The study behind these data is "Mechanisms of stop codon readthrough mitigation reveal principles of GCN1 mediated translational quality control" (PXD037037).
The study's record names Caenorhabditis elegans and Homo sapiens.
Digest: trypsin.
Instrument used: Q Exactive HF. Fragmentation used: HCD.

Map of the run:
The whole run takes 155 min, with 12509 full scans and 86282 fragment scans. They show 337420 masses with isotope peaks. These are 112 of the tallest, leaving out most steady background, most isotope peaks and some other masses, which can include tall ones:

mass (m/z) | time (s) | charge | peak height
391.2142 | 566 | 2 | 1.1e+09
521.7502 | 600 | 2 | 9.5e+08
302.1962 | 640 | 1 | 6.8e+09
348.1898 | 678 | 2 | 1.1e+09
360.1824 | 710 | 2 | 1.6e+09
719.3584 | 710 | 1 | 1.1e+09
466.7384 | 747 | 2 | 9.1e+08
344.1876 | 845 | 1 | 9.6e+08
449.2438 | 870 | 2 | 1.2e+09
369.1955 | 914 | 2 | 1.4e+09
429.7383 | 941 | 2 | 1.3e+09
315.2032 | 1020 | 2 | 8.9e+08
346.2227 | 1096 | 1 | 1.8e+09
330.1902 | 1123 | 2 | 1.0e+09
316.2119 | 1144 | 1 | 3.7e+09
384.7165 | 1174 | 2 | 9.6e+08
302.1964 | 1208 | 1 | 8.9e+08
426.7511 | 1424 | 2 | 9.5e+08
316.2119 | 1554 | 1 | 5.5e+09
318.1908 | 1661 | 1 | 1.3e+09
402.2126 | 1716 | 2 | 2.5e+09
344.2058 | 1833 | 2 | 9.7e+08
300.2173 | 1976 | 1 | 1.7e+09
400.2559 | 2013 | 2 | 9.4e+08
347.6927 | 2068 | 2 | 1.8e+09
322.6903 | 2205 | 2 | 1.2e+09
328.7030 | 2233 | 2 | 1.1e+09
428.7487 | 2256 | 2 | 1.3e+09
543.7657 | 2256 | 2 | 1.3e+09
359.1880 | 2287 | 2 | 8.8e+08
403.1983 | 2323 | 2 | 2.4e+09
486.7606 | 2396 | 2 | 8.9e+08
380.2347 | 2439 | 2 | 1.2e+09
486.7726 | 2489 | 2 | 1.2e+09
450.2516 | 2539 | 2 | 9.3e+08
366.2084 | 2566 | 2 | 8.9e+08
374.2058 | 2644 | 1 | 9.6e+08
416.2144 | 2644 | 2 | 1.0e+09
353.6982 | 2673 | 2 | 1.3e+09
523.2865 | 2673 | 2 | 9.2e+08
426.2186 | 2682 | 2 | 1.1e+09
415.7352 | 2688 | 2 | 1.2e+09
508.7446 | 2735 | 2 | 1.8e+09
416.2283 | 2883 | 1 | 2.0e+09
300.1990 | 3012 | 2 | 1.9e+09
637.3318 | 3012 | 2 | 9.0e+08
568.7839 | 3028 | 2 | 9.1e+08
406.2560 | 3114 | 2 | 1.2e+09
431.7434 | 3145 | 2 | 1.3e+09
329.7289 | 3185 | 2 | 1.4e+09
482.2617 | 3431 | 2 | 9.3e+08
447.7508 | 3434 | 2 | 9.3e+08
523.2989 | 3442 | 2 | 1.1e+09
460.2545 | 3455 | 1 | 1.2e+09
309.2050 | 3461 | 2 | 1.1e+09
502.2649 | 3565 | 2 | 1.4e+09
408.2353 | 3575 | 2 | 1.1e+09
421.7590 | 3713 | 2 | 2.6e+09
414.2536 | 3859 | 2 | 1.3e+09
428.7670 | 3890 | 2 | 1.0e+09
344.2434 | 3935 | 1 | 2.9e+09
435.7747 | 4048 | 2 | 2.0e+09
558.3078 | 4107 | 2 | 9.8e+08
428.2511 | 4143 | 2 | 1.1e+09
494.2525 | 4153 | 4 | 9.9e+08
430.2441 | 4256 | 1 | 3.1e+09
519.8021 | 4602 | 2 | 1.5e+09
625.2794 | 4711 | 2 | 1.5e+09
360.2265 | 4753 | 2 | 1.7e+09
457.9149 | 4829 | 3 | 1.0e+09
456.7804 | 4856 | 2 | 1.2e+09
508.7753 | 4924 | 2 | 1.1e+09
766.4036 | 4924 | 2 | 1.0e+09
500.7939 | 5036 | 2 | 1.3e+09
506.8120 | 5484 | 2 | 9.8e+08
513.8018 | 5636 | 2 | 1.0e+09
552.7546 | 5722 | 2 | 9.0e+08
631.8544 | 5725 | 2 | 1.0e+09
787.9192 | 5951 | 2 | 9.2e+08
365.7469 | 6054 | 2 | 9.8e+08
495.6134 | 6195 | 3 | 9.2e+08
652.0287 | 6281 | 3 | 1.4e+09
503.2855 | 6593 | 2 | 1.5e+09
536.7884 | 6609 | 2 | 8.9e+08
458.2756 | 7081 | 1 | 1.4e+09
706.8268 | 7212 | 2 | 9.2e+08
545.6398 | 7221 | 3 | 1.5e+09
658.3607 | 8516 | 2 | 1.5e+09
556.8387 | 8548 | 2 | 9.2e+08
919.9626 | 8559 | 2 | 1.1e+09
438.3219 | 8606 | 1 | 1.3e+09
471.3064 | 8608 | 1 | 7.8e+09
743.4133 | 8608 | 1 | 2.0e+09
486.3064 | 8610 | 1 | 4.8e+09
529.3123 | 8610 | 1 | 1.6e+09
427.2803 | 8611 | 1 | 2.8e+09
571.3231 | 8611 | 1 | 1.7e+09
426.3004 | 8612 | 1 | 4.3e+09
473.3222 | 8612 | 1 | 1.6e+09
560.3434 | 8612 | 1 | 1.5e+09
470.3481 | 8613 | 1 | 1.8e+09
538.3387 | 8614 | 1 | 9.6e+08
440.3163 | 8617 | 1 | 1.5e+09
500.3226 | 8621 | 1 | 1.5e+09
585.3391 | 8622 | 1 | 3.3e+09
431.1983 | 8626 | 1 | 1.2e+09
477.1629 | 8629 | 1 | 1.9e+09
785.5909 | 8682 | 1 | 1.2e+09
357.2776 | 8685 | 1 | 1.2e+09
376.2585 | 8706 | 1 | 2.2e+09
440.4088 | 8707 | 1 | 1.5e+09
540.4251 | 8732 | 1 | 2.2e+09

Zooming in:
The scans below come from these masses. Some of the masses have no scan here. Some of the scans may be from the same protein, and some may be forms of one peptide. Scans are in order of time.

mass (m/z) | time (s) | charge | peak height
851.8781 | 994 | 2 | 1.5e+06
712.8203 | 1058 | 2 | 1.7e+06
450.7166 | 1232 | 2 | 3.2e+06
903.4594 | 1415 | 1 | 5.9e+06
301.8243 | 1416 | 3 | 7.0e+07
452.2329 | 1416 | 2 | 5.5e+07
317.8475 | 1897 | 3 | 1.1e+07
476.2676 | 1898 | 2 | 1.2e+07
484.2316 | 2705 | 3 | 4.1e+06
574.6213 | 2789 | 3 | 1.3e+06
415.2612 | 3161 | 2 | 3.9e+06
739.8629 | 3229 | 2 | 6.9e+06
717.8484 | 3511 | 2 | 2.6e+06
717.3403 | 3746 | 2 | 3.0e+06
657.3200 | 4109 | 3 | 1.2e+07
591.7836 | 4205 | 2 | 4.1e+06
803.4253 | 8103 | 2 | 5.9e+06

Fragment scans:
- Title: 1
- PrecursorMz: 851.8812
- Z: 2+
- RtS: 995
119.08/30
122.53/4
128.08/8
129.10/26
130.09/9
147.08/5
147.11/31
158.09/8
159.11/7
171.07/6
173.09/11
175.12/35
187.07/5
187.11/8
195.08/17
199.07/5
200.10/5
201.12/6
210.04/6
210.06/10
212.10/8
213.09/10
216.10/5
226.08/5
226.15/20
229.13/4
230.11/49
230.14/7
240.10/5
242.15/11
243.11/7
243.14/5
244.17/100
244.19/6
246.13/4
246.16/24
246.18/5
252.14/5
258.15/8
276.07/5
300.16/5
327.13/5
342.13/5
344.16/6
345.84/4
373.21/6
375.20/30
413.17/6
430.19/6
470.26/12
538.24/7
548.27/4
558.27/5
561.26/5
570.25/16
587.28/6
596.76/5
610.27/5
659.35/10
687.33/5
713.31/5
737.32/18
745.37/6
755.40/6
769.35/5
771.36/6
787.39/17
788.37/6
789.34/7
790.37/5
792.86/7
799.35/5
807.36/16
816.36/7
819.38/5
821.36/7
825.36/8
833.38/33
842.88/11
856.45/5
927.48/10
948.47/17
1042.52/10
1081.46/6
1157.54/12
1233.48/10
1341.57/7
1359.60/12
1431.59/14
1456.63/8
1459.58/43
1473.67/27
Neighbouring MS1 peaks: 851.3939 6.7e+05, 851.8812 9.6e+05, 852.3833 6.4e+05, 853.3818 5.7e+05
Assignments: y1-H2O = 129.10, y1-NH3 = 130.09, y1 = 147.11, b2-H2O = 212.10, b2-NH3 = 213.09, y2-H2O = 226.15, b2 = 230.11, y2 = 244.17, b3-NH3 = 327.13, b3 = 344.16, y3 = 373.21, y4 = 470.26, y13(2+) = 737.32, y6 = 755.40, precursor-H2O(2+) = 842.88, y7 = 856.45, y8 = 927.48, y9 = 1042.52, y10 = 1157.54, b11 = 1233.48, y12-H2O = 1341.57, y12 = 1359.60, a13 = 1431.59, y13-NH3 = 1456.63, b13 = 1459.58, y13 = 1473.67
ID: TQNSDDDATREPEPK
Conf.: almost certain
Protein: Proteasomal ubiquitin receptor ADRM1 homolog (rpn-13, Q09289)

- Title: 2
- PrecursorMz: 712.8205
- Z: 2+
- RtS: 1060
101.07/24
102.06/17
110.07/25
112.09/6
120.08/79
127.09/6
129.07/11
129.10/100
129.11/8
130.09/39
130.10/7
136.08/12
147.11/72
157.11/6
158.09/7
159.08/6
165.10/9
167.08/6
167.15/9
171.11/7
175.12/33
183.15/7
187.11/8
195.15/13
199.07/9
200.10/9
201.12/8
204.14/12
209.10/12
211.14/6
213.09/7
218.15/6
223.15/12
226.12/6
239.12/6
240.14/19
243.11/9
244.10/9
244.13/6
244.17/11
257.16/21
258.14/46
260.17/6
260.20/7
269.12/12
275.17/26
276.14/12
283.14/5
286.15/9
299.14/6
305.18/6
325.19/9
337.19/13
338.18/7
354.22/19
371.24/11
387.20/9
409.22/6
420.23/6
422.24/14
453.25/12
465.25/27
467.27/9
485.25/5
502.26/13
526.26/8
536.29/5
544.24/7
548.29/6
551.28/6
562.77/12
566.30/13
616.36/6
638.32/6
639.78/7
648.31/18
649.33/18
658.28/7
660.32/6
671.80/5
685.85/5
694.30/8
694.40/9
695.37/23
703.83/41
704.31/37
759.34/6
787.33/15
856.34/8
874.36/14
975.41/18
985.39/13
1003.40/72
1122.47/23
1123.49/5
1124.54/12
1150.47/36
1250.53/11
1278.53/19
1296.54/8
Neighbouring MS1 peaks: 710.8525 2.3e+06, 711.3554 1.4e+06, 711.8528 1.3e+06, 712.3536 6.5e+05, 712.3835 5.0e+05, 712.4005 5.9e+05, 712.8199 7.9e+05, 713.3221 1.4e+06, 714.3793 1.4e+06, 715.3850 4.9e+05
Assignments: imm Q = 101.07, a1 = 102.06, imm R-NH3 = 112.09, imm F = 120.08, y1-H2O = 129.10, imm R = 129.11, y1-NH3 = 130.09, y1 = 147.11, y2-H2O = 257.16, y2-NH3 = 258.14, b2-NH3 = 269.12, y2 = 275.17, b2 = 286.15, a3 = 387.20, y3 = 422.24, b4 = 544.24, y4 = 551.28, y5 = 638.32, y10-NH3(2+) = 639.78, b5 = 658.28, precursor-NH3(2+) = 704.31, b6 = 787.33, b7-H2O = 856.34, b7 = 874.36, a8 = 975.41, b8-H2O = 985.39, b8 = 1003.40, y9-NH3 = 1122.47, b9 = 1150.47, a10 = 1250.53, b10 = 1278.53
ID: EREENESEFQK
Conf.: almost certain
Protein: Inositol 1,4,5-trisphosphate receptor itr-1 (itr-1, Q9Y0A1)

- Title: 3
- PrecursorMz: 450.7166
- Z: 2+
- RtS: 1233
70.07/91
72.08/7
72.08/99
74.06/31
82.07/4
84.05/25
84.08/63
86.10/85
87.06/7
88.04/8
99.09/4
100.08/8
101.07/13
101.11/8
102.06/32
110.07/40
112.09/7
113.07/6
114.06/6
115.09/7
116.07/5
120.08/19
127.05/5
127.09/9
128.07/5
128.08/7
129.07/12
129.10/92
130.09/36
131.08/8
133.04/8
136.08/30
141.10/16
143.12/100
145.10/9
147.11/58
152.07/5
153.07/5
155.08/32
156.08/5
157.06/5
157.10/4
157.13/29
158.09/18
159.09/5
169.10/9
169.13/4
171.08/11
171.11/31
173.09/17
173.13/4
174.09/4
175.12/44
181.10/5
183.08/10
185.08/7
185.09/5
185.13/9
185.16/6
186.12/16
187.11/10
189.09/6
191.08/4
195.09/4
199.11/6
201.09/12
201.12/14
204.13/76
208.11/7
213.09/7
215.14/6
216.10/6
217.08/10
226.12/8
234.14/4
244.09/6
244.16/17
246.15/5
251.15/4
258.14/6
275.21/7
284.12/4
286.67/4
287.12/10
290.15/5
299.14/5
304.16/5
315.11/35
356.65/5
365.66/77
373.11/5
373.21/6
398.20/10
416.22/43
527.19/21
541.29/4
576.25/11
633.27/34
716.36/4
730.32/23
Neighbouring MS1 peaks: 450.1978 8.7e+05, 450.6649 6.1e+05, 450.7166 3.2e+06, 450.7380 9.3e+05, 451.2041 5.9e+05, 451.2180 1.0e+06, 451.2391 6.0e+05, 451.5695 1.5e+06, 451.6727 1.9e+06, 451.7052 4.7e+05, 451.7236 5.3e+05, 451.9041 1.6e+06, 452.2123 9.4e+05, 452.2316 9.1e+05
Assignments: imm P = 70.07, imm V = 72.08, imm K-NH3 = 84.08, imm D = 88.04, imm K = 101.11, y1-H2O = 129.10, y1-NH3 = 130.09, imm C(cam) = 133.04, a2 = 143.12, y1 = 147.11, b2 = 171.11, y2-H2O = 186.12, y2-NH3 = 187.11, y2 = 204.13, int PGC(+57.02) = 315.11, y7-H2O(2+) = 356.65, y7(2+) = 365.66, y4-H2O = 398.20, y4 = 416.22, int PGC(+57.02)PD = 527.19, y5 = 576.25, y6 = 633.27, y7 = 730.32
ID: AVPGC(+57.02)PDGK
Conf.: almost certain
Protein: Proteasomal ubiquitin receptor ADRM1 homolog (rpn-13, Q09289)

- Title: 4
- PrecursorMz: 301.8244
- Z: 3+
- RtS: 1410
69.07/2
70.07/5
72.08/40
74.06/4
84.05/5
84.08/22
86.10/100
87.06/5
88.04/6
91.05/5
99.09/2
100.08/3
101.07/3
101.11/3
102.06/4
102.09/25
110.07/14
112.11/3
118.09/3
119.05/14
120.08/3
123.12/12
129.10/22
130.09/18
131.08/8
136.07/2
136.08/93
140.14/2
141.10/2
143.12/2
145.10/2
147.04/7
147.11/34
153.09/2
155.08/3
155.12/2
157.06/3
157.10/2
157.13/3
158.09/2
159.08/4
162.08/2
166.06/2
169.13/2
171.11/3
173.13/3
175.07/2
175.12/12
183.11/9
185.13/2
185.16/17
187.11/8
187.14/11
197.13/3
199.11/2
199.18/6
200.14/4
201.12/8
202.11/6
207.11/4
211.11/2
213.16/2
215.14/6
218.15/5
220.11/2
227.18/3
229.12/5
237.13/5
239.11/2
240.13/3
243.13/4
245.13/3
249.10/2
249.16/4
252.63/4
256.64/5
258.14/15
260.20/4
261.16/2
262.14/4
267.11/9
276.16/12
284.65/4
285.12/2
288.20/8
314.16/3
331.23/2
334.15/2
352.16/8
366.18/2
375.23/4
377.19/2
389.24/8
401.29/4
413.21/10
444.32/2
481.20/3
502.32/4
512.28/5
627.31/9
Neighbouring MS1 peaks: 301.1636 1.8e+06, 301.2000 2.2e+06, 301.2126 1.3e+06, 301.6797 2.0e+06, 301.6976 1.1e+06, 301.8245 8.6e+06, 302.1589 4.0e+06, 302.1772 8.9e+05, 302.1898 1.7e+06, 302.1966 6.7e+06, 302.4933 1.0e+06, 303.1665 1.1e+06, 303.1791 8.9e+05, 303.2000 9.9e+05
Assignments: imm V = 72.08, y1(2+) = 74.06, imm E-H2O = 84.05, imm K-NH3 = 84.08, imm L/I = 86.10, imm D = 88.04, imm K = 101.11, imm E = 102.06, imm H = 110.07, y1-H2O = 129.10, y1-NH3 = 130.09, imm Y = 136.08, y1 = 147.11, int LD-CO = 201.12, y3(2+) = 207.11, int LD = 229.12, int VH = 237.13, int HE-CO = 239.11, int HE-H2O = 249.10, a2 = 249.16, y4(2+) = 256.64, y2-H2O = 258.14, int HE = 267.11, y2 = 276.16, y5(2+) = 314.16, int DVH = 352.16, int VHE = 366.18, y3 = 413.21, int DVHE = 481.20, y4 = 512.28, y5 = 627.31
ID: YLDVHEK
Conf.: almost certain
Protein: Mitochondrial import inner membrane translocase subunit Tim10 (tin-10, Q9Y0V6)

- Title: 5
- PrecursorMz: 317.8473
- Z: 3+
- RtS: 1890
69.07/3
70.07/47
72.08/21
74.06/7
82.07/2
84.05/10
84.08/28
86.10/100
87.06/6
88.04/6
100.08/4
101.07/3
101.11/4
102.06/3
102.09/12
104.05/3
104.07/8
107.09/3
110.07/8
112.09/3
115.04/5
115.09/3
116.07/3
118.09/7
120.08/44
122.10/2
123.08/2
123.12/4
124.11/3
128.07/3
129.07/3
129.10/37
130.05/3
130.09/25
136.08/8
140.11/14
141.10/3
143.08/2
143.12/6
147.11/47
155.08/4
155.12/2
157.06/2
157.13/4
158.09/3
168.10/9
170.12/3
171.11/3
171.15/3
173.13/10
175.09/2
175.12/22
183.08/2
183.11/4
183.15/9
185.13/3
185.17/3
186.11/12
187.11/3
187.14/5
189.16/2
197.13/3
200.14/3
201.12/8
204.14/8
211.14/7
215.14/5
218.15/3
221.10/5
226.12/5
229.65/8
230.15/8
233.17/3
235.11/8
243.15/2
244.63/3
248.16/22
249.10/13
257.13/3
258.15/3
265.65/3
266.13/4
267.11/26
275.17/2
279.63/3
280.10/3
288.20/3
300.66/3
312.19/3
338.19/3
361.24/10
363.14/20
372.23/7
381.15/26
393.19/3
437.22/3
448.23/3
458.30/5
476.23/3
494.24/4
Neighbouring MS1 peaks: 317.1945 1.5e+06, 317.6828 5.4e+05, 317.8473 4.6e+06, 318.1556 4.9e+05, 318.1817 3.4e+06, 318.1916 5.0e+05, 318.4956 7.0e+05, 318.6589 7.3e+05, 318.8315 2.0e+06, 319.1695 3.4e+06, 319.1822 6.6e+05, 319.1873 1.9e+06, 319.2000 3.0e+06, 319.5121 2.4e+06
Assignments: imm P = 70.07, y1(2+) = 74.06, imm E-H2O = 84.05, imm K-NH3 = 84.08, imm L/I = 86.10, imm N = 87.06, imm K = 101.11, a1 = 102.06, imm H = 110.07, y2-NH3(2+) = 116.07, y1-H2O = 129.10, y1-NH3 = 130.09, y1 = 147.11, int LP-CO = 183.15, int LT-CO = 187.14, int LT-H2O = 197.13, int LP = 211.14, int LT = 215.14, y4(2+) = 229.65, y2-H2O = 230.15, y2 = 248.16, b2-H2O = 249.10, b2 = 267.11, int PLT = 312.19, y3 = 361.24, b3-H2O = 363.14, b3 = 381.15, y4 = 458.30, b4-H2O = 476.23, b4 = 494.24
ID: EHNLPLTK
Conf.: almost certain
Protein: Sec1 family domain-containing protein 1 (sly-1, Q20364)

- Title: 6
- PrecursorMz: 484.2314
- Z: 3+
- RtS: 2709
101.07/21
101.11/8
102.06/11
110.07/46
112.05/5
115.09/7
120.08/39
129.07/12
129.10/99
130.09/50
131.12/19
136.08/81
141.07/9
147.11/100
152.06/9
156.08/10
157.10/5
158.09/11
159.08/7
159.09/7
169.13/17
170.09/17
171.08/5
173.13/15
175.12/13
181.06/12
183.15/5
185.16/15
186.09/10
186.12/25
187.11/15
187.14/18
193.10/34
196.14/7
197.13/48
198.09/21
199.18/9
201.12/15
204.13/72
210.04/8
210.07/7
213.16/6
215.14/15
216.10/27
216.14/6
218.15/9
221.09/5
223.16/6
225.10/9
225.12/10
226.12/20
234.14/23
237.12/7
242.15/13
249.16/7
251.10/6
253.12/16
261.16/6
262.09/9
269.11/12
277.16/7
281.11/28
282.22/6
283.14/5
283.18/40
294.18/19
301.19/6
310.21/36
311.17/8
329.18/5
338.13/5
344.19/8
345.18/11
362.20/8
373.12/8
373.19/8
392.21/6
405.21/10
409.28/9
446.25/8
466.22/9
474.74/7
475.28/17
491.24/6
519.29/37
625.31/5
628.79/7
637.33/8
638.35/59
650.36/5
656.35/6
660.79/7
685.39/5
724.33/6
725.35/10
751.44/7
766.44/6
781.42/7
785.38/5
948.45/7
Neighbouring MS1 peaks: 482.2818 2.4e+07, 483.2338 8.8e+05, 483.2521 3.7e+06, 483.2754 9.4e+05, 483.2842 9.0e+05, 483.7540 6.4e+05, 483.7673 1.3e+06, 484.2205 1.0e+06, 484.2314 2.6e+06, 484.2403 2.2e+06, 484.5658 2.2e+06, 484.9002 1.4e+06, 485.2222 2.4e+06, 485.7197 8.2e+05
Assignments: imm Q = 101.07, imm K = 101.11, imm E = 102.06, imm H = 110.07, imm F = 120.08, y1-H2O = 129.10, y1-NH3 = 130.09, imm Y = 136.08, y1 = 147.11, b2-NH3 = 225.12, b2 = 242.15, y2-NH3 = 277.16, y2 = 294.18, int PQF = 373.19, y3-NH3 = 405.21, y7-NH3(2+) = 466.22, y7(2+) = 474.74, y4 = 519.29, y5 = 656.35, y10-NH3(2+) = 660.79, y6 = 785.38, y7 = 948.45
ID: IQNM(+15.99)YEHPQFK
Conf.: almost certain
Protein: ABC transporter, class E (abce-1, Q9U2K8)

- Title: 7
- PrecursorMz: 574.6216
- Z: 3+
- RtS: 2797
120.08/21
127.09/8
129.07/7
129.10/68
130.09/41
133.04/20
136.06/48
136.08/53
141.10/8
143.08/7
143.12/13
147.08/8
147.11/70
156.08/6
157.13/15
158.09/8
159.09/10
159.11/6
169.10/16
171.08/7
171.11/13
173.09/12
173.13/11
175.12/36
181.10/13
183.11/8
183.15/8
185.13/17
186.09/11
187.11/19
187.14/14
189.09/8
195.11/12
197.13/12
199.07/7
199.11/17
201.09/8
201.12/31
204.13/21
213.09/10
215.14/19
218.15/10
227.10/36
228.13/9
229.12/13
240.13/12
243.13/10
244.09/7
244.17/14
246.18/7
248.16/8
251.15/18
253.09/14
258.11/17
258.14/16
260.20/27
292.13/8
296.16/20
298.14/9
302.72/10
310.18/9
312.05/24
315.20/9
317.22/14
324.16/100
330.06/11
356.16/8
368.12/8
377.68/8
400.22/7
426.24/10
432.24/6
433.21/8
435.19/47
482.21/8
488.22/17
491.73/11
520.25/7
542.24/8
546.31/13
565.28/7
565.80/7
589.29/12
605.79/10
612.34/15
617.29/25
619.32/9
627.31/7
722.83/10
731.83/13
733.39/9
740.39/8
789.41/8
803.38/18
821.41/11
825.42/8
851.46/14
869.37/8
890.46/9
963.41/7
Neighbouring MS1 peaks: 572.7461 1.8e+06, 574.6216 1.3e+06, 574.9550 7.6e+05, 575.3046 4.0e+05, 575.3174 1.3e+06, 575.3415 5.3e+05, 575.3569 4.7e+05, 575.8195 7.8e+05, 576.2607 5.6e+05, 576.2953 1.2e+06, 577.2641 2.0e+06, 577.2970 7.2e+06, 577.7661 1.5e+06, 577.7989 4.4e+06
Assignments: y1-H2O = 129.10, y1-NH3 = 130.09, y1 = 147.11, y2 = 260.20, b6(2+) = 377.68, b7(2+) = 435.19, b8(2+) = 491.73, a5 = 589.29, b10(2+) = 605.79, b5 = 617.29, y5 = 627.31, b12-H2O(2+) = 722.83, b12(2+) = 731.83, y6 = 740.39, b7 = 869.37
ID: ERTTEHDLLDHDLK
Conf.: almost certain
Protein: Inositol 1,4,5-trisphosphate receptor itr-1 (itr-1, Q9Y0A1)

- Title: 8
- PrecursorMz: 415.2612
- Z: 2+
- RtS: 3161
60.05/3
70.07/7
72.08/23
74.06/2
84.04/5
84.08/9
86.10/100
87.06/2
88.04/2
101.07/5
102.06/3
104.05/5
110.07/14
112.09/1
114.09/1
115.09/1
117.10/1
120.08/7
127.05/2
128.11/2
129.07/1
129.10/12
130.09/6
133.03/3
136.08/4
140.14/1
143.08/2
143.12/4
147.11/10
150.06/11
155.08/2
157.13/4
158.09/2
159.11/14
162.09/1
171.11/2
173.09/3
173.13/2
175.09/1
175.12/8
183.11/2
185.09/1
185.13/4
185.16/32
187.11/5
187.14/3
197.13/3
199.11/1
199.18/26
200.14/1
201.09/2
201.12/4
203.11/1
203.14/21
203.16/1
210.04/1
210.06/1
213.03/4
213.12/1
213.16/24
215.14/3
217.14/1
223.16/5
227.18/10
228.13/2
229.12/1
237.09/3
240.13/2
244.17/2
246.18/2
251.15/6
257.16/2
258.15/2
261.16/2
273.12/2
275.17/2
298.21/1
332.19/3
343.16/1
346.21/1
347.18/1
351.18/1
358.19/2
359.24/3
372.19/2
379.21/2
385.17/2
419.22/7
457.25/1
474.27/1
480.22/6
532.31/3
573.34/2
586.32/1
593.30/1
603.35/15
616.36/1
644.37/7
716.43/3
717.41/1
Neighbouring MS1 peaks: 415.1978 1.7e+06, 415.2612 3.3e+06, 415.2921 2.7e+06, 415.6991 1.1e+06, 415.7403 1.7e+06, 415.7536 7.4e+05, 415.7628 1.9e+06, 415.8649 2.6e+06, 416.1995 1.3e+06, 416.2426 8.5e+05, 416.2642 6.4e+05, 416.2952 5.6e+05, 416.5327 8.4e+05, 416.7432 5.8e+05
Assignments: imm S = 60.05, imm Q-NH3 = 84.04, imm K-NH3 = 84.08, imm L/I = 86.10, imm Q = 101.07, y1-H2O = 129.10, y1-NH3 = 130.09, y1 = 147.11, a2 = 199.18, b2 = 227.18, y2-H2O = 257.16, y2-NH3 = 258.15, int SGQ = 273.12, y2 = 275.17, b3 = 298.21, y3 = 332.19, y4 = 419.22, y5 = 532.31, y6-NH3 = 586.32, y6 = 603.35, y7 = 716.43
ID: LLALSGQK
Conf.: almost certain
Protein: GILT-like protein C02D5.2 (C02D5.2, P34276)

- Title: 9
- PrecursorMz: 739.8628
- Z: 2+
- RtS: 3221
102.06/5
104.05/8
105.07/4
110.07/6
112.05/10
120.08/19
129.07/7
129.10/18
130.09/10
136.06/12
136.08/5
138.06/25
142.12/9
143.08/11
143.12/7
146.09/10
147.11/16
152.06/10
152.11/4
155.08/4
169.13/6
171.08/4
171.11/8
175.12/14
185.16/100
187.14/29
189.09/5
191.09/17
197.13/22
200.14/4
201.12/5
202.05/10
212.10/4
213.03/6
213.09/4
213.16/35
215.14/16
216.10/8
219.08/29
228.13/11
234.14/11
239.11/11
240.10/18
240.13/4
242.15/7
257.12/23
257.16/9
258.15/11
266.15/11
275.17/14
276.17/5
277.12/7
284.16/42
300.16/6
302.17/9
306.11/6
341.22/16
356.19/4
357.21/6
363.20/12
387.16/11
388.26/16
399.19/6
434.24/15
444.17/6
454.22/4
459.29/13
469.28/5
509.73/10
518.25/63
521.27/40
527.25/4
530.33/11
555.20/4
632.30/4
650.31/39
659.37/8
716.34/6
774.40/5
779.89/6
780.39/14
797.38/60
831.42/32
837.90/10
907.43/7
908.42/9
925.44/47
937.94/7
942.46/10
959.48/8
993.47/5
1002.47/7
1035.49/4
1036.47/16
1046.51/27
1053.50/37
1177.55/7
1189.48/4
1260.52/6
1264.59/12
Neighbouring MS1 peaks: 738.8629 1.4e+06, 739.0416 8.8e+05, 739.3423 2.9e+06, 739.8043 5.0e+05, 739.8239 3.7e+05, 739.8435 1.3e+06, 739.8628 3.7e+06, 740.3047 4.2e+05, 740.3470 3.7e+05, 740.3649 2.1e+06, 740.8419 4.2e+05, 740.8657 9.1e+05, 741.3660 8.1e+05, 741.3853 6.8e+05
Assignments: imm E = 102.06, imm M = 104.05, y1-H2O = 129.10, y1-NH3 = 130.09, y1 = 147.11, a2 = 187.14, b2-H2O = 197.13, b2 = 215.14, y2-H2O = 257.16, y2-NH3 = 258.15, y2 = 275.17, b3-H2O = 284.16, b3 = 302.17, int SMS = 306.11, y3 = 388.26, y4 = 459.29, y5 = 530.33, y6 = 659.37, y7 = 774.40, y8 = 831.42, y9-NH3 = 942.46, y9 = 959.48, y10 = 1046.51, y11 = 1177.55, y12 = 1264.59
ID: LTSMSQGDEAALQK
Conf.: almost certain
Protein: Mitochondrial import inner membrane translocase subunit Tim10 (tin-10, Q9Y0V6)

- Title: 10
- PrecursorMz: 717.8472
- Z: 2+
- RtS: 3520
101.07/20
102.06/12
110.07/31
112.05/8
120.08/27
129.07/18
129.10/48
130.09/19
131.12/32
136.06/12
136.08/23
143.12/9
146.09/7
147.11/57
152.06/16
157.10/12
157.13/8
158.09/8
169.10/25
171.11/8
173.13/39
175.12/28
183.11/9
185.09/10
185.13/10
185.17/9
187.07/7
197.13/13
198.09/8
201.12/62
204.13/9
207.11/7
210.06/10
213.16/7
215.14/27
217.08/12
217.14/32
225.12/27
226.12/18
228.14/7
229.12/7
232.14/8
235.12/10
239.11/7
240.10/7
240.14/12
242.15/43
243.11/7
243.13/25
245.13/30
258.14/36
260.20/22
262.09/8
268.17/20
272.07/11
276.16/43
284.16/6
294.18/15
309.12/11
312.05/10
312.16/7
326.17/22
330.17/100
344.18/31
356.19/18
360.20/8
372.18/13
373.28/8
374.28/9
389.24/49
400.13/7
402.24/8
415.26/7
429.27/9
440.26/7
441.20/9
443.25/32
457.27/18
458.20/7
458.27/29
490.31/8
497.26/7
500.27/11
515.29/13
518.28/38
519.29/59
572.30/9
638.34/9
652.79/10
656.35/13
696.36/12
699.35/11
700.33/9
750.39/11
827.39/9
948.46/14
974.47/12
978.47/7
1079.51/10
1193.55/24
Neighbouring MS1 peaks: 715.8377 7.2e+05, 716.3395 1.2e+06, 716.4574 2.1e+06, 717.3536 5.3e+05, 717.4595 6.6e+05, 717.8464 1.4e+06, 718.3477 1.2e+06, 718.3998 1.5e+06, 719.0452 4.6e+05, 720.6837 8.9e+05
Against scan 6, this peptide measures about 15.99 Da lighter. The peaks in common include scan 6's b2, y1, y2, y4, y5 and y7.
Assignments: imm Q = 101.07, imm E = 102.06, imm H = 110.07, imm F = 120.08, y1-H2O = 129.10, y1-NH3 = 130.09, imm Y = 136.08, y1 = 147.11, b2-NH3 = 225.12, b2 = 242.15, y2 = 294.18, b3 = 356.19, y4 = 519.29, y10-NH3(2+) = 652.79, y5 = 656.35, y7 = 948.46, y8 = 1079.51, y9 = 1193.55
ID: IQNMYEHPQFK
Conf.: almost certain
Protein: ABC transporter, class E (abce-1, Q9U2K8)

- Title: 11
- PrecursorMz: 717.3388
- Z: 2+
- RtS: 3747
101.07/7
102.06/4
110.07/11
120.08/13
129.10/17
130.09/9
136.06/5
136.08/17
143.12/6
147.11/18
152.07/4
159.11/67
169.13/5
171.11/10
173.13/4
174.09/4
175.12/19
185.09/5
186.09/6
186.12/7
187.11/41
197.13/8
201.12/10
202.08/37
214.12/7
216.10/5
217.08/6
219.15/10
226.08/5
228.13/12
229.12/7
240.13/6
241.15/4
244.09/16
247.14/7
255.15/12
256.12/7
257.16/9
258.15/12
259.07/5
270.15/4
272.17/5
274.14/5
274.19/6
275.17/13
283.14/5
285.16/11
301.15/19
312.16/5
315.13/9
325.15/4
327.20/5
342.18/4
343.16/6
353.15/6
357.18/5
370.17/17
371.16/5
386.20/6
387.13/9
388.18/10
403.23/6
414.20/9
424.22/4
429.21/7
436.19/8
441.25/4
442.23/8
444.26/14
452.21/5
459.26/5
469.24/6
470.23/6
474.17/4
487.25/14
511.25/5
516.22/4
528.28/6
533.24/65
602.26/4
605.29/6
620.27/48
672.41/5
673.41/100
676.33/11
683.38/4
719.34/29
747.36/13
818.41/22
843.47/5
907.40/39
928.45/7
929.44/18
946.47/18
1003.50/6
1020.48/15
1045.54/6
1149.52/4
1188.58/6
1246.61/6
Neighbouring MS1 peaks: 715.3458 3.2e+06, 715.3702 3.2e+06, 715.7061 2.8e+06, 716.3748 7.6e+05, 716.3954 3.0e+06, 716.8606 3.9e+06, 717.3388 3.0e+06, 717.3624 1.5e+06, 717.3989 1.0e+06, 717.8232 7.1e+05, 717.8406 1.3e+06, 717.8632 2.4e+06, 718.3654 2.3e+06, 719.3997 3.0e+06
Assignments: imm E = 102.06, a2 = 143.12, b2 = 171.11, y1 = 175.12, a3 = 257.16, y2 = 274.19, b3 = 285.16, y3-NH3 = 386.20, y3 = 403.23, b4 = 414.20, y5 = 605.29, y6 = 676.33, y7 = 747.36, y8 = 907.40, y9 = 1020.48, y10 = 1149.52
ID: VANEIC(+57.02)AASDEVR
Conf.: highly likely
Protein: Inositol 1,4,5-trisphosphate receptor itr-1 (itr-1, Q9Y0A1)

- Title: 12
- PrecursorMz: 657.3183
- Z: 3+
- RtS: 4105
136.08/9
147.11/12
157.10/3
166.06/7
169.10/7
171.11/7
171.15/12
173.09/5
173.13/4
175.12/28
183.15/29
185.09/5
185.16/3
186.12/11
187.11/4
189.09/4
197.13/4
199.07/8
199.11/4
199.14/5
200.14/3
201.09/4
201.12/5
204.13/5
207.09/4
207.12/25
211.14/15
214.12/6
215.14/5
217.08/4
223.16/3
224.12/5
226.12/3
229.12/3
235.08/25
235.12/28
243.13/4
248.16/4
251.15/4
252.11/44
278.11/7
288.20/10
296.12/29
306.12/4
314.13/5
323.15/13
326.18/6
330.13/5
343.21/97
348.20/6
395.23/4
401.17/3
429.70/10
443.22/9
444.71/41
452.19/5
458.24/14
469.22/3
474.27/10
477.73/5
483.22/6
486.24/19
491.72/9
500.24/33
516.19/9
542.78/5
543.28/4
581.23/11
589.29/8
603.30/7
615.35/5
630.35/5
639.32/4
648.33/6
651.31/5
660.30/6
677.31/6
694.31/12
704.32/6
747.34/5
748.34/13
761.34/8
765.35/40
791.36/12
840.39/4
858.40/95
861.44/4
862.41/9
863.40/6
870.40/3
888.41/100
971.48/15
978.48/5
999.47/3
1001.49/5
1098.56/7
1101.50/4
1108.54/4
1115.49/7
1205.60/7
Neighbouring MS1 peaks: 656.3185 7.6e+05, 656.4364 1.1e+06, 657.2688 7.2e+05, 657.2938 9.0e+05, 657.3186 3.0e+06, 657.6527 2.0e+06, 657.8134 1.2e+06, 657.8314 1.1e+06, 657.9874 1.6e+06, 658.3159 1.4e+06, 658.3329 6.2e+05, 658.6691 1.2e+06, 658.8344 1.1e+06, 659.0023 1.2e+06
Assignments: int AP = 169.10, int PT-CO = 171.11, int AE-CO = 173.09, y1 = 175.12, int LP-CO = 183.15, int TS = 189.09, int PT = 199.11, int AE = 201.09, int PH-CO = 207.12, int LP = 211.14, int EL-CO = 215.14, int HL-CO = 223.16, a2 = 224.12, b2-NH3 = 235.08, int PH = 235.12, int EL = 243.13, int HL = 251.15, b2 = 252.11, b3-NH3 = 306.12, b3 = 323.15, y3-NH3 = 326.18, int AEE = 330.13, y3 = 343.21, int PHL = 348.20, int PTSD = 401.17, y8(2+) = 429.70, int AEEL = 443.22, b4 = 452.19, y4 = 458.24, y9-NH3(2+) = 477.73, y9(2+) = 486.24, b9-NH3(2+) = 491.72, b9(2+) = 500.24, int PTSDD = 516.19, b5 = 581.23, y11(2+) = 603.30, precursor-H2O(3+) = 651.31, y6 = 660.30, b6 = 694.31, b7-H2O = 747.34, b14-NH3(2+) = 748.34, y7 = 761.34, b7 = 765.35, y8-H2O = 840.39, y8 = 858.40, b8 = 862.41, y9 = 971.48, b9 = 999.47, y10 = 1108.54, y11 = 1205.60
ID: NHAEELAPHLPTSDDPAR
Conf.: almost certain
Protein: Proteasomal ubiquitin receptor ADRM1 homolog (rpn-13, Q09289)
Apparently also in the isolation window: ESPLPSDDGELR (2+, m/z 657.81): b2 = 217.08, y2 = 288.20, b3 = 314.13, y4 = 474.27, y5 = 589.29, y6 = 704.32, y7 = 791.36, y8 = 888.41, y9 = 1001.49

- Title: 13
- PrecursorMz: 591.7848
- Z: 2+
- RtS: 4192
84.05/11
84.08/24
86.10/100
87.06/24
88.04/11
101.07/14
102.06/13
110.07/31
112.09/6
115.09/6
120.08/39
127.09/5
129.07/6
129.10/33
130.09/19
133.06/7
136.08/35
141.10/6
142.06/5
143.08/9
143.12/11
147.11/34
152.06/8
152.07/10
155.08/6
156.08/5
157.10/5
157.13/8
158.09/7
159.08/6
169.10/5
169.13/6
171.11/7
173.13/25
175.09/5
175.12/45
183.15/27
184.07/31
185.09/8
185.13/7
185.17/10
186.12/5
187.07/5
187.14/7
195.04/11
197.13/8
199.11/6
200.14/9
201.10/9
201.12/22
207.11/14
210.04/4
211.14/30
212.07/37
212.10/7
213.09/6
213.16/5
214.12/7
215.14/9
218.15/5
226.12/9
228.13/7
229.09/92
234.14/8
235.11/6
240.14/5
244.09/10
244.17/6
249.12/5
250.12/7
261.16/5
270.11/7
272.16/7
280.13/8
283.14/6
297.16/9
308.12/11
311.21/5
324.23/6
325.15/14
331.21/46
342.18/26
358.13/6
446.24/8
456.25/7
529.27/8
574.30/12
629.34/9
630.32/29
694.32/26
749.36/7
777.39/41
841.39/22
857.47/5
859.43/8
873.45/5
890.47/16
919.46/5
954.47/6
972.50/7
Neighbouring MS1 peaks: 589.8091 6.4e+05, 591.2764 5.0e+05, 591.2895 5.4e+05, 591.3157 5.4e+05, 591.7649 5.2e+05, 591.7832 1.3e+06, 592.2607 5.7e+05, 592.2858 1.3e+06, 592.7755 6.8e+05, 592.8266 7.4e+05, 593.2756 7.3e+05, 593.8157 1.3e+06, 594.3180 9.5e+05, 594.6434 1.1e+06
Assignments: imm L/I = 86.10, a1 = 87.06, imm D = 88.04, imm R-NH3 = 112.09, imm F = 120.08, y1-NH3 = 158.09, y1 = 175.12, a2 = 201.10, b2-NH3 = 212.07, b2 = 229.09, b3-NH3 = 325.15, y3 = 331.21, b3 = 342.18, y4 = 446.24, y5-CH4SO = 529.27, y6-CH4SO = 630.32, y6 = 694.32, y7-CH4SO = 777.39, y7 = 841.39, y8-CH4SO = 890.47, y8 = 954.47
ID: NNLFTM(+15.99)DGVR
Conf.: almost certain
Protein: Sec1 family domain-containing protein 1 (sly-1, Q20364)

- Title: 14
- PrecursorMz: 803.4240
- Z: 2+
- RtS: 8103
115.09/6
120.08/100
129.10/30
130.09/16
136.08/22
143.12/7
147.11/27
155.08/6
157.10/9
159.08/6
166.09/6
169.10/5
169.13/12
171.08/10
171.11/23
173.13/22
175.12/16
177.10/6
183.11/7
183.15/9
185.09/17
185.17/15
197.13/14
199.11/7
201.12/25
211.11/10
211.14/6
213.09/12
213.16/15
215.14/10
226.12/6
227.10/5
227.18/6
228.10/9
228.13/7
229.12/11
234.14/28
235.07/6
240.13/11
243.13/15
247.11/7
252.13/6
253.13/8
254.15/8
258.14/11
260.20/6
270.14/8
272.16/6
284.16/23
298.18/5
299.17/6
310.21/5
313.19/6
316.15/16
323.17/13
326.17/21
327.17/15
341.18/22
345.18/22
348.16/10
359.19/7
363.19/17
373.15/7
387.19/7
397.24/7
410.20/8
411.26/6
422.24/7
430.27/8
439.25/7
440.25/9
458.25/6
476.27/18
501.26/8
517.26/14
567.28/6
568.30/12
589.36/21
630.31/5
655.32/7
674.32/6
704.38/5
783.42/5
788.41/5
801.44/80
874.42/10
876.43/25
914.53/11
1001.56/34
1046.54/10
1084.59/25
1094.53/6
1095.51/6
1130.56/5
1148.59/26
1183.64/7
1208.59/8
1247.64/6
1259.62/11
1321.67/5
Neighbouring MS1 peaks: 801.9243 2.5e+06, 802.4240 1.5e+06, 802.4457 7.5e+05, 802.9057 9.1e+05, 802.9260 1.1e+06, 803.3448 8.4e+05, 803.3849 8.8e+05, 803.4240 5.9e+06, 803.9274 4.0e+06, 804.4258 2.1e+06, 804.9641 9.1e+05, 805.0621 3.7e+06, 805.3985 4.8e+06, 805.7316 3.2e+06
Assignments: y1-H2O = 129.10, y1-NH3 = 130.09, a2 = 143.12, y1 = 147.11, b2 = 171.11, y2 = 234.14, b3-H2O = 240.13, b3 = 258.14, int SLP = 298.18, int LPD = 326.17, b4-H2O = 341.18, y3-H2O = 345.18, int TVM(+15.99) = 348.16, b4 = 359.19, y3 = 363.19, a5 = 430.27, int LPDL = 439.25, b5-H2O = 440.25, b5 = 458.25, y4 = 476.27, int PDLLE = 568.30, y5 = 589.36, b7-H2O = 674.32, y6 = 704.38, y7-H2O = 783.42, y7 = 801.44, y8 = 914.53, y9 = 1001.56, y10-CH4SO = 1084.59, b11 = 1130.56, y10 = 1148.59, y11 = 1247.64
ID: LGSTVM(+15.99)SLPDLLESK
Conf.: almost certain
Protein: Sec1 family domain-containing protein 1 (sly-1, Q20364)

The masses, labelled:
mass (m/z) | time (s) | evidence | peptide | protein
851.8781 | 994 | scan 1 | TQNSDDDATREPEPK | rpn-13
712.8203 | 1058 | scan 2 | EREENESEFQK | itr-1
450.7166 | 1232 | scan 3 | AVPGC(+57.02)PDGK | rpn-13
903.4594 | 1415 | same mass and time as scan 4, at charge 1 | YLDVHEK | tin-10
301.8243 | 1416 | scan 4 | YLDVHEK | tin-10
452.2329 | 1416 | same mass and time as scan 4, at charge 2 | YLDVHEK | tin-10
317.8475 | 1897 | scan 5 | EHNLPLTK | sly-1
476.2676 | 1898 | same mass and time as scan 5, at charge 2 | EHNLPLTK | sly-1
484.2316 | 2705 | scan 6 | IQNM(+15.99)YEHPQFK | abce-1
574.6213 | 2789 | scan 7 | ERTTEHDLLDHDLK | itr-1
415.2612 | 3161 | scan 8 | LLALSGQK | C02D5.2
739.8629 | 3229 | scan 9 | LTSMSQGDEAALQK | tin-10
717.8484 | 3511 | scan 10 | IQNMYEHPQFK | abce-1
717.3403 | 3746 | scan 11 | VANEIC(+57.02)AASDEVR | itr-1
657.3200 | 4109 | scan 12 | NHAEELAPHLPTSDDPAR | rpn-13
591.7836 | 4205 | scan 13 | NNLFTM(+15.99)DGVR | sly-1
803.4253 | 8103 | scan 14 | LGSTVM(+15.99)SLPDLLESK | sly-1

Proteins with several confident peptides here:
- Scans 1, 3 and 12: 3 peptides of Proteasomal ubiquitin receptor ADRM1 homolog (rpn-13, Q09289). These scans cover residues 85-93, 263-280 and 348-362 of its 374 residues.
- Scans 2, 7 and 11: 3 peptides of Inositol 1,4,5-trisphosphate receptor itr-1 (itr-1, Q9Y0A1). These scans cover residues 179-189, 1231-1244 and 1468-1480 of its 2892 residues.
- Scans 4 and 9: 2 peptides of Mitochondrial import inner membrane translocase subunit Tim10 (tin-10, Q9Y0V6). These scans cover residues 58-64 and 69-82 of its 86 residues.
- Scans 5, 13 and 14: 3 peptides of Sec1 family domain-containing protein 1 (sly-1, Q20364). These scans cover residues 232-241, 370-384 and 533-540 of its 675 residues.